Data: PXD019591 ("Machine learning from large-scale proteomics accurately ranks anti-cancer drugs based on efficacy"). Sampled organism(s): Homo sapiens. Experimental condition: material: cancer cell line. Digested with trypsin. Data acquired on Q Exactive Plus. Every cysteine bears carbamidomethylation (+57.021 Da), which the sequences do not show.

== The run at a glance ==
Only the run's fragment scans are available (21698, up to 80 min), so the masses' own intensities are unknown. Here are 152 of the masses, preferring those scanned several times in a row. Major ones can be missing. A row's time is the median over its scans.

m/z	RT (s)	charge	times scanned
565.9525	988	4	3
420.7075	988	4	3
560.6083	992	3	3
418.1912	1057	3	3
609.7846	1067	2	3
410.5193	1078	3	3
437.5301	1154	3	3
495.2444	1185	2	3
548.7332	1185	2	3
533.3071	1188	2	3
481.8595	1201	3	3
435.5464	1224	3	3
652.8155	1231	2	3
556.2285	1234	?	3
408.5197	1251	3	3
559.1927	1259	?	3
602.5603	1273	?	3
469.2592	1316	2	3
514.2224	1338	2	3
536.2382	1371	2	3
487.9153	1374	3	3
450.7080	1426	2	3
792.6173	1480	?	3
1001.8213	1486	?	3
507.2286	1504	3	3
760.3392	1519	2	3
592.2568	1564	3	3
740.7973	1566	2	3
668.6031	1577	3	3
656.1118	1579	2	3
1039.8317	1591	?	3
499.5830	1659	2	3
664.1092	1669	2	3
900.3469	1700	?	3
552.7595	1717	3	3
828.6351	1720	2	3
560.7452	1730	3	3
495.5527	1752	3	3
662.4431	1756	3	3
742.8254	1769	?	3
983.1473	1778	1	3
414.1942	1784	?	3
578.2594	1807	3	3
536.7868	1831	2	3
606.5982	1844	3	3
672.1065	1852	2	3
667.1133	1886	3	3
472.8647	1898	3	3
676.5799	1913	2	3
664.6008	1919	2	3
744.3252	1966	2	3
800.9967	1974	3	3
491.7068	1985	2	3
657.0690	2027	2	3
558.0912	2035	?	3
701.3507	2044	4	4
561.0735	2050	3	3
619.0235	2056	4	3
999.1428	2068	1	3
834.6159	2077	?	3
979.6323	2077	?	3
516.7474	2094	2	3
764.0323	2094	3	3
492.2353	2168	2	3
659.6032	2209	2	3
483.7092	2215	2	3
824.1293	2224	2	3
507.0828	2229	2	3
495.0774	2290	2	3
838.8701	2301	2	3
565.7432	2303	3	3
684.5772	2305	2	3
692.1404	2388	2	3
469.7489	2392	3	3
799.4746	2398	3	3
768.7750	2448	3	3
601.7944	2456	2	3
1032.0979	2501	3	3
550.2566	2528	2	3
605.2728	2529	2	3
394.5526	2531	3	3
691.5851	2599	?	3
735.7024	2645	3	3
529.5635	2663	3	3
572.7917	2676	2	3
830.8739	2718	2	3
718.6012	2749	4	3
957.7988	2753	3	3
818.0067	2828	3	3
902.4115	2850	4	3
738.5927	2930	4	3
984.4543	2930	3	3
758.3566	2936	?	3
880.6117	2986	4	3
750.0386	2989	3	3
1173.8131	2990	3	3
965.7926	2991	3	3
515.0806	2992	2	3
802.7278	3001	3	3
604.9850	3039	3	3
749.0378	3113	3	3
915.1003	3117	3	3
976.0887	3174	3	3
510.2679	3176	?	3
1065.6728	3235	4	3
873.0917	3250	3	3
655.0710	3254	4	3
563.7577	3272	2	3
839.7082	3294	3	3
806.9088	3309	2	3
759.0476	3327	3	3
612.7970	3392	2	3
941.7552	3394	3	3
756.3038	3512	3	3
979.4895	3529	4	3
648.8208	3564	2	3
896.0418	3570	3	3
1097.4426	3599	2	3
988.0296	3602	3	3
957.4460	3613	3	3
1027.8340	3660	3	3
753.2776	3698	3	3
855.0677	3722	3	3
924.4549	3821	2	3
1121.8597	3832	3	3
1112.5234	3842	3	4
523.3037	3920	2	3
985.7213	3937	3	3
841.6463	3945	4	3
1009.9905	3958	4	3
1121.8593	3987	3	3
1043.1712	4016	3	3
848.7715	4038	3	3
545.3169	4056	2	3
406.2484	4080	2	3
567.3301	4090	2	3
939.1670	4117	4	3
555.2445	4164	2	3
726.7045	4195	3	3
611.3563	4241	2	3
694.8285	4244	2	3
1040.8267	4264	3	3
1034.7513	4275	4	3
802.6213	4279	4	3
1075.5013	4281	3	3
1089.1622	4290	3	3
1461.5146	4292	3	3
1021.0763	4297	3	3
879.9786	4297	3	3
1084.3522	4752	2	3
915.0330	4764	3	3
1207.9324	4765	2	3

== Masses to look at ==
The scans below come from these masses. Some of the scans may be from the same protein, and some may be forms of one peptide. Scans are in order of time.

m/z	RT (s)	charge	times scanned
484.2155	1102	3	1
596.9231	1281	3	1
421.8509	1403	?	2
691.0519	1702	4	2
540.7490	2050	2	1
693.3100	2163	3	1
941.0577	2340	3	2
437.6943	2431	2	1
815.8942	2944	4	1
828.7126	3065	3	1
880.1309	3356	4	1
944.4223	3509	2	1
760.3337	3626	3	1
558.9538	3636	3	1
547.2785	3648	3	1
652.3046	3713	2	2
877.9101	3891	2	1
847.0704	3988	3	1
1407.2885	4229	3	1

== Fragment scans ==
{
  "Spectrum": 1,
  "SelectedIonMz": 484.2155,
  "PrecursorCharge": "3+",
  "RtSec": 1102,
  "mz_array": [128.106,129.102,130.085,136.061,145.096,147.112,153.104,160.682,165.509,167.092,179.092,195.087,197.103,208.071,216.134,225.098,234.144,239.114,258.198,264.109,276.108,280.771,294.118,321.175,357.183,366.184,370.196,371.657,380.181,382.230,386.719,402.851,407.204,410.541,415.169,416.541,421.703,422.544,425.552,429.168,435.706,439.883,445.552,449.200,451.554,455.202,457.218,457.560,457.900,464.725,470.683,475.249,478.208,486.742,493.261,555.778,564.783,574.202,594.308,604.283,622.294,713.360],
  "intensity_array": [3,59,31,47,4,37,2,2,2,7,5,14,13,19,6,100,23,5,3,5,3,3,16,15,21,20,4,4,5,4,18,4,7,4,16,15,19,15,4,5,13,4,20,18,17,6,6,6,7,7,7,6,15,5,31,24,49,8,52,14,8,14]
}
Leading candidate: SHS[Phospho]LSQHTATSSK 0.50; SHSLS[Phospho]QHTATSSK 0.50
Protein: Nuclear pore complex protein Nup153 (NUP153, P49790)
Peak annotations (best match): {"147.112": "y1", "234.144": "y2", "321.175": "y3", "493.261": "y5", "594.308": "y6", "366.184": "y7++", "455.202": "y12+++", "225.098": "b2", "429.168": "b7++", "129.102": "y1-H2O", "130.085": "y1-NH3", "216.134": "y2-H2O", "475.249": "y5-H2O", "713.360": "y7-H2O", "357.183": "y7-H2O++", "421.703": "y8-NH3++", "464.725": "y9-H2O++", "564.783": "y11-H3PO4++", "294.118": "b3-H3PO4", "407.204": "b4-H3PO4", "574.202": "b5-H2O", "622.294": "b6-H3PO4", "380.181": "b7-H3PO4++", "470.683": "b8-H2O++", "197.103": "a2", "451.554": "precursor-H3PO4+++", "478.208": "precursor-H2O+++", "239.114": "int(HT)"}

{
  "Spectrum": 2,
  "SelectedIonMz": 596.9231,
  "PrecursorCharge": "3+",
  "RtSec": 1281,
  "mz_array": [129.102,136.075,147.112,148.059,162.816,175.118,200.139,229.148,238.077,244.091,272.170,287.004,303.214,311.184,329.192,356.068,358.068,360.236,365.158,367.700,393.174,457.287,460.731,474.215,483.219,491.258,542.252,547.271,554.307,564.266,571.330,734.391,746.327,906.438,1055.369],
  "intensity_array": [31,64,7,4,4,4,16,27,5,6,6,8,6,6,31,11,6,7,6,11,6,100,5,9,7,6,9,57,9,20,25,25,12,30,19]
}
Leading candidate: KAS[Phospho]GSENEGDYNPGRK 0.60; KASGS[Phospho]ENEGDYNPGRK 0.40
Protein: DNA topoisomerase 2-beta (TOP2B, Q02880)
Peak annotations (best match): {"147.112": "y1", "303.214": "y2", "360.236": "y3", "457.287": "y4", "229.148": "y4++", "571.330": "y5", "734.391": "y6", "367.700": "y6++", "906.438": "y8", "200.139": "b2", "1055.369": "b10", "129.102": "y1-H2O", "554.307": "y5-NH3", "746.327": "y14-H3PO4++", "542.252": "b6-H3PO4", "393.174": "b8-H3PO4++", "564.266": "precursor-H3PO4+++", "244.091": "int(EN)", "311.184": "int(PGR)", "136.075": "imm Y"}

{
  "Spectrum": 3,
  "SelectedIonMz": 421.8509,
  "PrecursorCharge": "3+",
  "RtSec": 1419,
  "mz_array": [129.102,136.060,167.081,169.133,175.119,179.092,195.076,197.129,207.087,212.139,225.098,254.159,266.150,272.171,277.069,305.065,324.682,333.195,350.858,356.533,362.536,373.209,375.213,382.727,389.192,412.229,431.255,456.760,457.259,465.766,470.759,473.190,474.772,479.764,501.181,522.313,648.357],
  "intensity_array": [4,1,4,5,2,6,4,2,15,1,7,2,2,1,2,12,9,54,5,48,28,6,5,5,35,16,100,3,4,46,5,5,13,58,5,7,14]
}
Leading candidate: KYDY[Phospho]DNLPR 0.75; KY[Phospho]DYDNLPR 0.10
Protein: Polypeptide N-acetylgalactosaminyltransferase 12 (GALNT12, Q8IXK2)
Peak annotations (best match): {"175.119": "y1", "272.171": "y2", "254.159": "y2-H2O", "389.192": "precursor-H3PO4+++"}

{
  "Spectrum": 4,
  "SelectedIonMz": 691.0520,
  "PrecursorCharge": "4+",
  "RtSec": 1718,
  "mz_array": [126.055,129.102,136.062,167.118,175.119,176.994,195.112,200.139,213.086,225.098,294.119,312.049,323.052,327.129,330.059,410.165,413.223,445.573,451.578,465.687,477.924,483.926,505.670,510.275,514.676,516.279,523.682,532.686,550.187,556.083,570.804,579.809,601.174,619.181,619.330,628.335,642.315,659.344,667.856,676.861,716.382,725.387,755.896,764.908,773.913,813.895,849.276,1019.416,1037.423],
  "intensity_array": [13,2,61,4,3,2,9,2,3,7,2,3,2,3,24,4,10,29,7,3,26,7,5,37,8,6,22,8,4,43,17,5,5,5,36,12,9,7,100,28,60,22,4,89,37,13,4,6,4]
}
Leading candidate: SHS[Phospho]GTSPDNTAPPPPPPRPQPSHS[Phospho]R 0.20; SHS[Phospho]GTSPDNTAPPPPPPRPQPS[Phospho]HSR 0.20; SHSGTS[Phospho]PDNTAPPPPPPRPQPSHS[Phospho]R 0.15; SHSGTS[Phospho]PDNTAPPPPPPRPQPS[Phospho]HSR 0.15
Protein: RalBP1-associated Eps domain-containing protein 1 (REPS1, Q96D71), if the peptide is right
Peak annotations (best match): {"175.119": "y1", "813.895": "y14++", "225.098": "b2", "849.276": "b8", "532.686": "b10++", "570.804": "y10-H3PO4++", "619.330": "y11-H3PO4++", "667.856": "y12-H3PO4++", "716.382": "y13-H3PO4++", "764.908": "y14-H3PO4++", "294.119": "b3-H3PO4", "619.181": "b6-H2O", "523.682": "b10-H2O++", "1037.423": "b11-H3PO4", "167.118": "int(PP-CO)", "195.112": "int(PP)", "213.086": "int(PD)", "327.129": "int(PDN)"}

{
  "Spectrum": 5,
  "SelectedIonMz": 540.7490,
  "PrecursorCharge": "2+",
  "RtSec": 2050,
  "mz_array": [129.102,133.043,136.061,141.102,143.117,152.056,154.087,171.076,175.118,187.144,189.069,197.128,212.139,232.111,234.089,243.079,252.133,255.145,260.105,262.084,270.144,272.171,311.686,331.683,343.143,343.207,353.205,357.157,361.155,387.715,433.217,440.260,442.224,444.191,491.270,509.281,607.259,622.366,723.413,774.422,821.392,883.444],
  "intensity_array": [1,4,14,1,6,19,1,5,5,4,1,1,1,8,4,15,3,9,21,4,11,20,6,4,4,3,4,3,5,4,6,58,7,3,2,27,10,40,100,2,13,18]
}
Leading candidate: VCTIS[Phospho]PAPR 0.99
Protein: Protein CBFA2T2 (CBFA2T2, O43439)
Peak annotations: {"175.118": "y1", "272.171": "y2", "343.207": "y3", "440.260": "y4", "607.259": "y5", "821.392": "y7", "260.105": "b2", "361.155": "b3", "255.145": "y2-NH3", "509.281": "y5-H3PO4", "622.366": "y6-H3PO4", "311.686": "y6-H3PO4++", "723.413": "y7-H3PO4", "883.444": "y8-H3PO4", "442.224": "y8-H3PO4++", "343.143": "b3-H2O", "232.111": "a2", "234.089": "int(CT-CO)", "262.084": "int(CT)", "133.043": "imm C(cam)"}

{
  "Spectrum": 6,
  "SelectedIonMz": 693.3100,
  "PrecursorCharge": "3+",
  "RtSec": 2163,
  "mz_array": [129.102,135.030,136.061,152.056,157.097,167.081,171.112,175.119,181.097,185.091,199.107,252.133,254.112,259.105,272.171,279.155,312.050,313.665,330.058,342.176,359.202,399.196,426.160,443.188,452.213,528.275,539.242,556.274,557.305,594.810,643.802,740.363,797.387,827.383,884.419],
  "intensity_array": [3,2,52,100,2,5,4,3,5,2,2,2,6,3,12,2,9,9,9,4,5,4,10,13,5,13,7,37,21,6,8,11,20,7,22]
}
Leading candidate: PSSGNIPSSPTASGGGS[Phospho]PTSPR 0.99
Protein: Bridging integrator 2 (BIN2, Q9UBW5)
Peak annotations: {"175.119": "y1", "272.171": "y2", "359.202": "y3", "557.305": "y5", "279.155": "y5++", "185.091": "b2", "443.188": "b5", "556.274": "b6", "740.363": "b8", "827.383": "b9", "342.176": "y3-NH3", "313.665": "y6-H3PO4++", "797.387": "y9-H3PO4", "399.196": "y9-H3PO4++", "884.419": "y10-H3PO4", "167.081": "b2-H2O", "254.112": "b3-H2O", "426.160": "b5-NH3", "539.242": "b6-NH3", "157.097": "a2", "528.275": "a6", "171.112": "int(PT-CO)", "181.097": "int(PT-H2O)", "199.107": "int(PT)", "259.105": "int(SGN)"}

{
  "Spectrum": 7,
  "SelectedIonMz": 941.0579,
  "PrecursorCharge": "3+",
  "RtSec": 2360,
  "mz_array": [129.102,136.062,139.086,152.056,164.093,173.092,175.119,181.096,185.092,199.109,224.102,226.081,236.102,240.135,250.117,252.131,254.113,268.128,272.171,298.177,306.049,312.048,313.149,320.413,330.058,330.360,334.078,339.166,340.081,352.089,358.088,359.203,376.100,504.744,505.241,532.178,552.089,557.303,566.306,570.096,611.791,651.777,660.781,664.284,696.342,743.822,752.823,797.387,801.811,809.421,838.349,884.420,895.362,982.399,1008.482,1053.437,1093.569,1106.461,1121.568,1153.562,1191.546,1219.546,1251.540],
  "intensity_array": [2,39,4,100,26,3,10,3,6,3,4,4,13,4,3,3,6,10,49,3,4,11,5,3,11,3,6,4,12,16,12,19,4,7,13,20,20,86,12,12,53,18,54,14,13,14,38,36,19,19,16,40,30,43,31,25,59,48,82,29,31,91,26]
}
Compared with scan 6, this peptide measures about 743.24 Da heavier. The peaks in common include that scan's y1, y2, y3 and y5.
Leading candidate: ATAS[Phospho]PRPSSGNIPSS[Phospho]PTASGGGS[Phospho]PTSPR 0.95
Protein: Bridging integrator 2 (BIN2, Q9UBW5)
Peak annotations: {"175.119": "y1", "272.171": "y2", "359.203": "y3", "557.303": "y5", "838.349": "y8", "895.362": "y9", "982.399": "y10", "1053.437": "y11", "1251.540": "y13", "801.811": "y16++", "173.092": "b2", "664.284": "b6", "1106.461": "b11", "1219.546": "b12", "797.387": "y9-H3PO4", "884.420": "y10-H3PO4", "1153.562": "y13-H3PO4", "660.781": "y14-H3PO4++", "752.823": "y16-H3PO4++", "313.149": "b4-H3PO4", "566.306": "b6-H3PO4", "1008.482": "b11-H3PO4", "504.744": "b11-H3PO4++", "1121.568": "b12-H3PO4", "1191.546": "a12", "181.096": "int(PT-H2O)", "185.092": "int(PS)", "199.109": "int(PT)", "298.177": "int(IPS)", "334.078": "int(PSS[Phospho]-H2O)", "352.089": "int(PSS[Phospho])"}

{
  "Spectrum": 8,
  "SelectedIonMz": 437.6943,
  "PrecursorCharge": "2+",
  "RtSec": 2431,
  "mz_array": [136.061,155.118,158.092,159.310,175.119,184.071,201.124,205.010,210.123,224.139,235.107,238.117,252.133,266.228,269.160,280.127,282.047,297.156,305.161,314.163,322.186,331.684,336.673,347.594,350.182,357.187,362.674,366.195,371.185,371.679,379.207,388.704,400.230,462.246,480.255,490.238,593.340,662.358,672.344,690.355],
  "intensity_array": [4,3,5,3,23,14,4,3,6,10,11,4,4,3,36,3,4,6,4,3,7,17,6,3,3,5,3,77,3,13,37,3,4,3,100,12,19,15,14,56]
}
Leading candidate: NS[Phospho]LTGFR 0.99
Protein: Zinc finger protein 521 (ZNF521, Q96K83) (or a close relative)
Peak annotations: {"175.119": "y1", "322.186": "y2", "379.207": "y3", "480.255": "y4", "593.340": "y5", "282.047": "b2", "158.092": "y1-NH3", "305.161": "y2-NH3", "462.246": "y4-H2O", "662.358": "y6-H3PO4", "331.684": "y6-H3PO4++", "184.071": "b2-H3PO4", "297.156": "b3-H3PO4", "388.704": "precursor-H3PO4++"}

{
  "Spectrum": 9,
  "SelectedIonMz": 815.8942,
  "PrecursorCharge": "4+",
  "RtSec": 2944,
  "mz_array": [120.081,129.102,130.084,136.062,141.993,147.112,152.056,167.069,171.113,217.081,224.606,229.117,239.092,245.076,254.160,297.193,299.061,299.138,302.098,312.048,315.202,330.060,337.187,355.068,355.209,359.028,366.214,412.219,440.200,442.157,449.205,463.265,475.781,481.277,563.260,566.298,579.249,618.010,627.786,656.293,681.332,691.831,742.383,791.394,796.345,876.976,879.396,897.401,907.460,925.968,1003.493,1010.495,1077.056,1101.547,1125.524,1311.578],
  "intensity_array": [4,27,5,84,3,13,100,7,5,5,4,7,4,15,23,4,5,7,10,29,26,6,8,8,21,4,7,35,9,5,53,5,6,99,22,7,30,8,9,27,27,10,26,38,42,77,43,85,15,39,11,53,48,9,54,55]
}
Leading candidate: RPTPNDDTLDEGVGLVHSNIATEHIPS[Phospho]PAK 0.99
Protein: Hydroxymethylglutaryl-CoA synthase, cytoplasmic (HMGCS1, Q01581)
Peak annotations: {"147.112": "y1", "315.202": "y3", "579.249": "y5", "925.968": "y17++", "254.160": "b2", "355.209": "b3", "566.298": "b5", "681.332": "b6", "796.345": "b7", "897.401": "b8", "449.205": "b8++", "1010.495": "b9", "1125.524": "b10", "563.260": "b10++", "627.786": "b11++", "1311.578": "b12", "656.293": "b12++", "1101.547": "b21++", "129.102": "y1-H2O", "130.084": "y1-NH3", "297.193": "y3-H2O", "481.277": "y5-H3PO4", "366.214": "y7-H3PO4++", "742.383": "y14-H3PO4++", "876.976": "y17-H3PO4++", "1077.056": "y21-H3PO4++", "879.396": "b8-H2O", "440.200": "b8-H2O++", "791.394": "precursor-H3PO4++++", "171.113": "int(GL)", "217.081": "int(DT)", "229.117": "int(LD)", "245.076": "int(DE)", "302.098": "int(DEG)", "442.157": "int(PNDD)"}

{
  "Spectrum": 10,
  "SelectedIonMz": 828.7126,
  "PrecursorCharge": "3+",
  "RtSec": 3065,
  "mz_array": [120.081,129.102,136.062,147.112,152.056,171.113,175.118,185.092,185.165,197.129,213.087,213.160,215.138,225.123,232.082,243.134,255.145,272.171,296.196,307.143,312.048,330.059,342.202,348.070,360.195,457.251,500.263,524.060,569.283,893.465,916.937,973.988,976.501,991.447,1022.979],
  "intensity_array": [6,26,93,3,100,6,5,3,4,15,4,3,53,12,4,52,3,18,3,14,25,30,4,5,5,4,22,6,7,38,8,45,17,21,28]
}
Leading candidate: ELVPDSNSTQLKT[Phospho]PQVS[Phospho]PMPR 0.35; ELVPDS[Phospho]NSTQLKTPQVS[Phospho]PMPR 0.25; ELVPDSNS[Phospho]TQLKTPQVS[Phospho]PMPR 0.20; ELVPDSNST[Phospho]QLKTPQVS[Phospho]PMPR 0.10
Protein: Zinc finger protein 521 (ZNF521, Q96K83)
Peak annotations (best match): {"175.118": "y1", "272.171": "y2", "500.263": "y4", "991.447": "y8", "243.134": "b2", "342.202": "b3", "255.145": "y2-NH3", "569.283": "y5-H3PO4", "893.465": "y8-H3PO4", "916.937": "y16-H3PO4++", "1022.979": "y18-H3PO4++", "225.123": "b2-H2O", "215.138": "a2"}

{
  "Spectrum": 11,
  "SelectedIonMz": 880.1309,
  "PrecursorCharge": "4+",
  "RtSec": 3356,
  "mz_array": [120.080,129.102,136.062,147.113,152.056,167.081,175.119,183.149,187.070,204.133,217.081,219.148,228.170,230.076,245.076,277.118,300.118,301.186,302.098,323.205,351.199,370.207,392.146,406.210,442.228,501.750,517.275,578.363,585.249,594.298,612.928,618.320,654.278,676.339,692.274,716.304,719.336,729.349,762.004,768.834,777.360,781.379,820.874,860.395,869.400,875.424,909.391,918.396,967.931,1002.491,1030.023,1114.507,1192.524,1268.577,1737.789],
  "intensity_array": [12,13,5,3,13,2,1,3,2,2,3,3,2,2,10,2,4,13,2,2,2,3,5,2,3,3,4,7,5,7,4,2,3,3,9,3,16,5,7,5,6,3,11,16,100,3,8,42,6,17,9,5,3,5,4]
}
Leading candidate: VKAS[Phospho]PITNDGEDEFVPSDGLDKDEYTFS[Phospho]PGK 0.95
Protein: DNA topoisomerase 2-beta (TOP2B, Q02880)
Peak annotations: {"147.113": "y1", "204.133": "y2", "301.186": "y3", "716.304": "y6", "768.834": "y13++", "918.396": "y16++", "967.931": "y17++", "228.170": "b2", "676.339": "b6", "1192.524": "b11", "654.278": "b12++", "129.102": "y1-H2O", "370.207": "y4-H3PO4", "517.275": "y5-H3PO4", "618.320": "y6-H3PO4", "781.379": "y7-H3PO4", "1268.577": "y11-H3PO4", "777.360": "y14-H3PO4++", "820.874": "y15-H3PO4++", "1737.789": "y16-H3PO4", "869.400": "y16-H3PO4++", "909.391": "y16-H2O++", "1114.507": "y20-H3PO4++", "578.363": "b6-H3PO4", "187.070": "int(GE)", "217.081": "int(ED-CO)", "230.076": "int(ND)", "245.076": "int(ED)", "277.118": "int(EF)", "300.118": "int(PSD)", "302.098": "int(DGE)", "392.146": "int(DEF)", "585.249": "int(PSDGLD)", "120.080": "imm F"}

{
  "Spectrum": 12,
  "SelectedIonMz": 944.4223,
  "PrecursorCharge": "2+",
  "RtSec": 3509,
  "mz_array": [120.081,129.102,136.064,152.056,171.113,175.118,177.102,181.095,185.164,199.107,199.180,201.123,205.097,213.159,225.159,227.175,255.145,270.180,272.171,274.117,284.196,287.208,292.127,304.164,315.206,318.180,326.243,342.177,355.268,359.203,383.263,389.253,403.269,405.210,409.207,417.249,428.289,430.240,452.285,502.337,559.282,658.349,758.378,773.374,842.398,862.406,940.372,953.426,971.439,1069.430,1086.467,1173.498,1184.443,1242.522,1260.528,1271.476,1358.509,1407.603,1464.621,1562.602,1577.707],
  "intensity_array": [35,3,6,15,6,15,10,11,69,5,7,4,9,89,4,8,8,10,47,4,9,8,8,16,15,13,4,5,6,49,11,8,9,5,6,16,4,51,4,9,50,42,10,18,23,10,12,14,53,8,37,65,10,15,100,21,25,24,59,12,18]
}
Leading candidate: VLLGFSSDES[Phospho]DVEASPR 0.99
Protein: Inner nuclear membrane protein Man1 (LEMD3, Q9Y2U8)
Peak annotations: {"175.118": "y1", "272.171": "y2", "359.203": "y3", "430.240": "y4", "559.282": "y5", "658.349": "y6", "773.374": "y7", "940.372": "y8", "1184.443": "y10", "1271.476": "y11", "1358.509": "y12", "1562.602": "y14", "213.159": "b2", "326.243": "b3", "383.263": "b4", "255.145": "y2-NH3", "342.177": "y3-NH3", "842.398": "y8-H3PO4", "971.439": "y9-H3PO4", "1086.467": "y10-H3PO4", "1173.498": "y11-H3PO4", "1260.528": "y12-H3PO4", "1407.603": "y13-H3PO4", "1464.621": "y14-H3PO4", "1577.707": "y15-H3PO4", "185.164": "a2", "355.268": "a4", "171.113": "int(LG)", "177.102": "int(GF-CO)", "199.180": "int(LL-CO)", "205.097": "int(GF)", "227.175": "int(LL)", "274.117": "int(GFS-H2O)", "284.196": "int(LLG)", "292.127": "int(GFS)", "318.180": "int(LGF)", "405.210": "int(LGFS)", "120.081": "imm F"}

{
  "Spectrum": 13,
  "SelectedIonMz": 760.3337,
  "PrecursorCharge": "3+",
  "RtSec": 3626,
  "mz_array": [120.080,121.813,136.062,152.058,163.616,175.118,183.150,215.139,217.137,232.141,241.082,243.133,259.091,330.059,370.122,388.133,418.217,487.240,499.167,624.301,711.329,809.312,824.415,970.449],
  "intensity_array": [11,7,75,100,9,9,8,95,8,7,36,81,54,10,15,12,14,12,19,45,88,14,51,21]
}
Leading candidate: IEEEEEVEQELLSHS[Phospho]WGR 0.90
Protein: Inactive tyrosine-protein kinase PRAG1 (PRAG1, Q86YV5)
Peak annotations: {"175.118": "y1", "232.141": "y2", "418.217": "y3", "809.312": "y6", "243.133": "b2", "487.240": "y4-H3PO4", "624.301": "y5-H3PO4", "711.329": "y6-H3PO4", "824.415": "y7-H3PO4", "215.139": "a2", "241.082": "int(EE-H2O)", "259.091": "int(EE)", "370.122": "int(EEE-H2O)", "388.133": "int(EEE)"}

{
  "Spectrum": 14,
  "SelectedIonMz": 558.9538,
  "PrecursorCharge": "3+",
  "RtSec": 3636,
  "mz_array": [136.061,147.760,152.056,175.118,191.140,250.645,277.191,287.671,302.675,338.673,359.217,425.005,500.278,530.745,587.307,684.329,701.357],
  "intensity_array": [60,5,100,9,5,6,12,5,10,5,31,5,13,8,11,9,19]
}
Leading candidate: IPSIVSS[Phospho]PLNSPLDR 0.55; IPSIVS[Phospho]SPLNSPLDR 0.15; IPS[Phospho]IVSSPLNSPLDR 0.15
Protein: Nuclear pore complex protein Nup153 (NUP153, P49790)
Peak annotations (best match): {"175.118": "y1", "500.278": "y4", "250.645": "y4++", "587.307": "y5", "701.357": "y6", "684.329": "y6-NH3", "530.745": "y9-H2O++"}

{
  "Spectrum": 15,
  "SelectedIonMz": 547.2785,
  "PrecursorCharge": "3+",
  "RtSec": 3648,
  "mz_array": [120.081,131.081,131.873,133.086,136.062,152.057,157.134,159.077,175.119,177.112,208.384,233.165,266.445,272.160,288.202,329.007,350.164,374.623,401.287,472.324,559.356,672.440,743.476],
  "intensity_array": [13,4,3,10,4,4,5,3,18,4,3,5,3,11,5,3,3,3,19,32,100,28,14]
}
Leading candidate: LFGHSS[Phospho]TSALSAILR 0.40; LFGHS[Phospho]STSALSAILR 0.35; LFGHSSTS[Phospho]ALSAILR 0.15; LFGHSST[Phospho]SALSAILR 0.10
Protein: E3 ubiquitin-protein ligase HUWE1 (HUWE1, Q7Z6Z7)
Peak annotations (best match): {"175.119": "y1", "288.202": "y2", "401.287": "y3", "472.324": "y4", "559.356": "y5", "672.440": "y6", "743.476": "y7", "233.165": "a2", "131.081": "int(SA-CO)", "159.077": "int(SA)", "272.160": "int(SAL)", "120.081": "imm F"}

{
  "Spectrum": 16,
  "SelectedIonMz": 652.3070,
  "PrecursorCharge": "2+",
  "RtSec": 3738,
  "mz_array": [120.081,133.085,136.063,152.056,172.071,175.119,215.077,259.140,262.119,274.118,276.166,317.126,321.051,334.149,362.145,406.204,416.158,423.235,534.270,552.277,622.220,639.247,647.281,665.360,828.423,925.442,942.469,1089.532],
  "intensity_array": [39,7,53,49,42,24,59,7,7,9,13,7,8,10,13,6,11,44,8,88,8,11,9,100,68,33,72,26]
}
Leading candidate: [Carbamyl]-GNFNYIEFTR 0.90
Protein: Myosin regulatory light chain 12A (MYL12A, P19105) (or a close relative)
Peak annotations: {"175.119": "y1", "276.166": "y2", "423.235": "y3", "552.277": "y4", "665.360": "y5", "828.423": "y6", "942.469": "y7", "1089.532": "y8", "215.077": "b2", "362.145": "b3", "639.247": "b5", "259.140": "y2-NH3", "406.204": "y3-NH3", "534.270": "y4-H2O", "925.442": "y7-NH3", "622.220": "b5-NH3", "334.149": "a3", "262.119": "int(NF)", "120.081": "imm F"}

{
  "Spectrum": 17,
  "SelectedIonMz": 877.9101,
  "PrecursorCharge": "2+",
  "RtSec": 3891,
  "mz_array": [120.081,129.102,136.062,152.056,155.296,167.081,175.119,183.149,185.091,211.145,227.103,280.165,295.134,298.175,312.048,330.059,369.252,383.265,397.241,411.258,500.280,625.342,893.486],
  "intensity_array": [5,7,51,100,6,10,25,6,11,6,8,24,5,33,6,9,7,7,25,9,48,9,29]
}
Leading candidate: IPSIVSS[Phospho]PLNS[Phospho]PLDR 0.55; IPSIVS[Phospho]SPLNS[Phospho]PLDR 0.30
Protein: Nuclear pore complex protein Nup153 (NUP153, P49790)
Peak annotations (best match): {"175.119": "y1", "500.280": "y4", "211.145": "b2", "298.175": "b3", "411.258": "b4", "893.486": "y8-H3PO4", "280.165": "b3-H2O", "183.149": "a2", "383.265": "a4", "167.081": "int(PS-H2O)", "185.091": "int(PS)", "397.241": "int(PSIV)"}

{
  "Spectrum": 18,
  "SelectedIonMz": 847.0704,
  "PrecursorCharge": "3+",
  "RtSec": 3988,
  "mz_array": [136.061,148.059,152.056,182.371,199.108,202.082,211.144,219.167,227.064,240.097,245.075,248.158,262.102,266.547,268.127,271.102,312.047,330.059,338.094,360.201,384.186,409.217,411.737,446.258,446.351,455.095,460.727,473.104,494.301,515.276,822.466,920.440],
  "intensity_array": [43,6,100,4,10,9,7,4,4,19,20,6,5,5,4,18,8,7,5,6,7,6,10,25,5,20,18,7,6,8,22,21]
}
Leading candidate: TPS[Phospho]PLVLEGTIEQSSPPLS[Phospho]PTTK 0.45; TPSPLVLEGTIEQSS[Phospho]PPLS[Phospho]PTTK 0.25; TPSPLVLEGTIEQS[Phospho]SPPLS[Phospho]PTTK 0.10; T[Phospho]PSPLVLEGTIEQSSPPLS[Phospho]PTTK 0.05
Protein: Lymphocyte-specific protein 1 (LSP1, P33241)
Peak annotations (best match): {"248.158": "y2", "446.258": "y4", "920.440": "y8", "460.727": "y8++", "199.108": "b2", "515.276": "y5-H3PO4", "822.466": "y8-H3PO4", "411.737": "y8-H3PO4++", "268.127": "b3-H3PO4"}

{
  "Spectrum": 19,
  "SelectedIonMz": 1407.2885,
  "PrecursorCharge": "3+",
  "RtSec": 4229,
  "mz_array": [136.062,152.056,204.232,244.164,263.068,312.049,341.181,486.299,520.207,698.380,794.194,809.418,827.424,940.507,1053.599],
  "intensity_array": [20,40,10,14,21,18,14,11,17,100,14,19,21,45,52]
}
Leading candidate: M[Oxidation]DTGVEVS[Phospho]DIGSQDAPIILSDS[Phospho]EEEEMIILEPDKNPK 0.10; M[Oxidation]DTGVEVS[Phospho]DIGSQDAPIILS[Phospho]DSEEEEMIILEPDKNPK 0.10; M[Oxidation]DTGVEVSDIGS[Phospho]QDAPIILSDS[Phospho]EEEEMIILEPDKNPK 0.10; M[Oxidation]DTGVEVSDIGS[Phospho]QDAPIILS[Phospho]DSEEEEMIILEPDKNPK 0.10
Protein: Exosome complex component RRP45 (EXOSC9, Q06265), if the peptide is right
Peak annotations (best match): {"244.164": "y2", "486.299": "y4", "698.380": "y6", "827.424": "y7", "940.507": "y8", "1053.599": "y9", "263.068": "b2", "520.207": "b5", "341.181": "y3-NH3", "809.418": "y7-H2O"}

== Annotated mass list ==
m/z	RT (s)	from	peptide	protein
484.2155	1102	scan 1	SHS[Phospho]LSQHTATSSK (site uncertain)	NUP153
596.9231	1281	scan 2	KAS[Phospho]GSENEGDYNPGRK (site uncertain)	TOP2B
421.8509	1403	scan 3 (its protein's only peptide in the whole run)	KYDY[Phospho]DNLPR (site uncertain)	GALNT12 (rests on one peptide)
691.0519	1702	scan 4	SHS[Phospho]GTSPDNTAPPPPPPRPQPSHS[Phospho]R (only a guess)	REPS1, if the peptide is right
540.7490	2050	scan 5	VCTIS[Phospho]PAPR	CBFA2T2
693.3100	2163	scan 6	PSSGNIPSSPTASGGGS[Phospho]PTSPR	BIN2
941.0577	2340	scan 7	ATAS[Phospho]PRPSSGNIPSS[Phospho]PTASGGGS[Phospho]PTSPR	BIN2
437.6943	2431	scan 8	NS[Phospho]LTGFR	ZNF521 (or a close relative)
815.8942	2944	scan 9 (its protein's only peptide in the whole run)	RPTPNDDTLDEGVGLVHSNIATEHIPS[Phospho]PAK	HMGCS1 (rests on one peptide)
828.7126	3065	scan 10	ELVPDSNSTQLKT[Phospho]PQVS[Phospho]PMPR (site uncertain)	ZNF521
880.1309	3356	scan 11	VKAS[Phospho]PITNDGEDEFVPSDGLDKDEYTFS[Phospho]PGK	TOP2B
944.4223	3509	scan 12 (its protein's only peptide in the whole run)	VLLGFSSDES[Phospho]DVEASPR	LEMD3 (rests on one peptide)
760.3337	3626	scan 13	IEEEEEVEQELLSHS[Phospho]WGR	PRAG1
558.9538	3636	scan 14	IPSIVSS[Phospho]PLNSPLDR (site uncertain)	NUP153
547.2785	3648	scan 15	LFGHSS[Phospho]TSALSAILR (site uncertain)	HUWE1
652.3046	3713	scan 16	[Carbamyl]-GNFNYIEFTR	MYL12A (or a close relative)
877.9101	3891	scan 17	IPSIVSS[Phospho]PLNS[Phospho]PLDR (site uncertain)	NUP153
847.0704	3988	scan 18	TPS[Phospho]PLVLEGTIEQSSPPLS[Phospho]PTTK (site uncertain)	LSP1
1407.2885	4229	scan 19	M[Oxidation]DTGVEVS[Phospho]DIGSQDAPIILSDS[Phospho]EEEEMIILEPDKNPK (only a guess)	EXOSC9, if the peptide is right

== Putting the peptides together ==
- Scans 1, 14 and 17: 2 peptides of Nuclear pore complex protein Nup153 (NUP153, P49790). These scans cover residues 215-227 and 328-342 of its 1475 residues.
- Scans 2 and 11: 2 peptides of DNA topoisomerase 2-beta (TOP2B, Q02880). These scans cover residues 1397-1427 and 1548-1563 of its 1626 residues.
- Scans 6 and 7: 2 peptides of Bridging integrator 2 (BIN2, Q9UBW5). These scans cover residues 422-449 of its 565 residues.
- Scans 8 and 10: 2 peptides of Zinc finger protein 521 (ZNF521, Q96K83). These scans cover residues 1015-1021 and 1163-1183 of its 1311 residues. 1 of the peptides could also come from a close relative.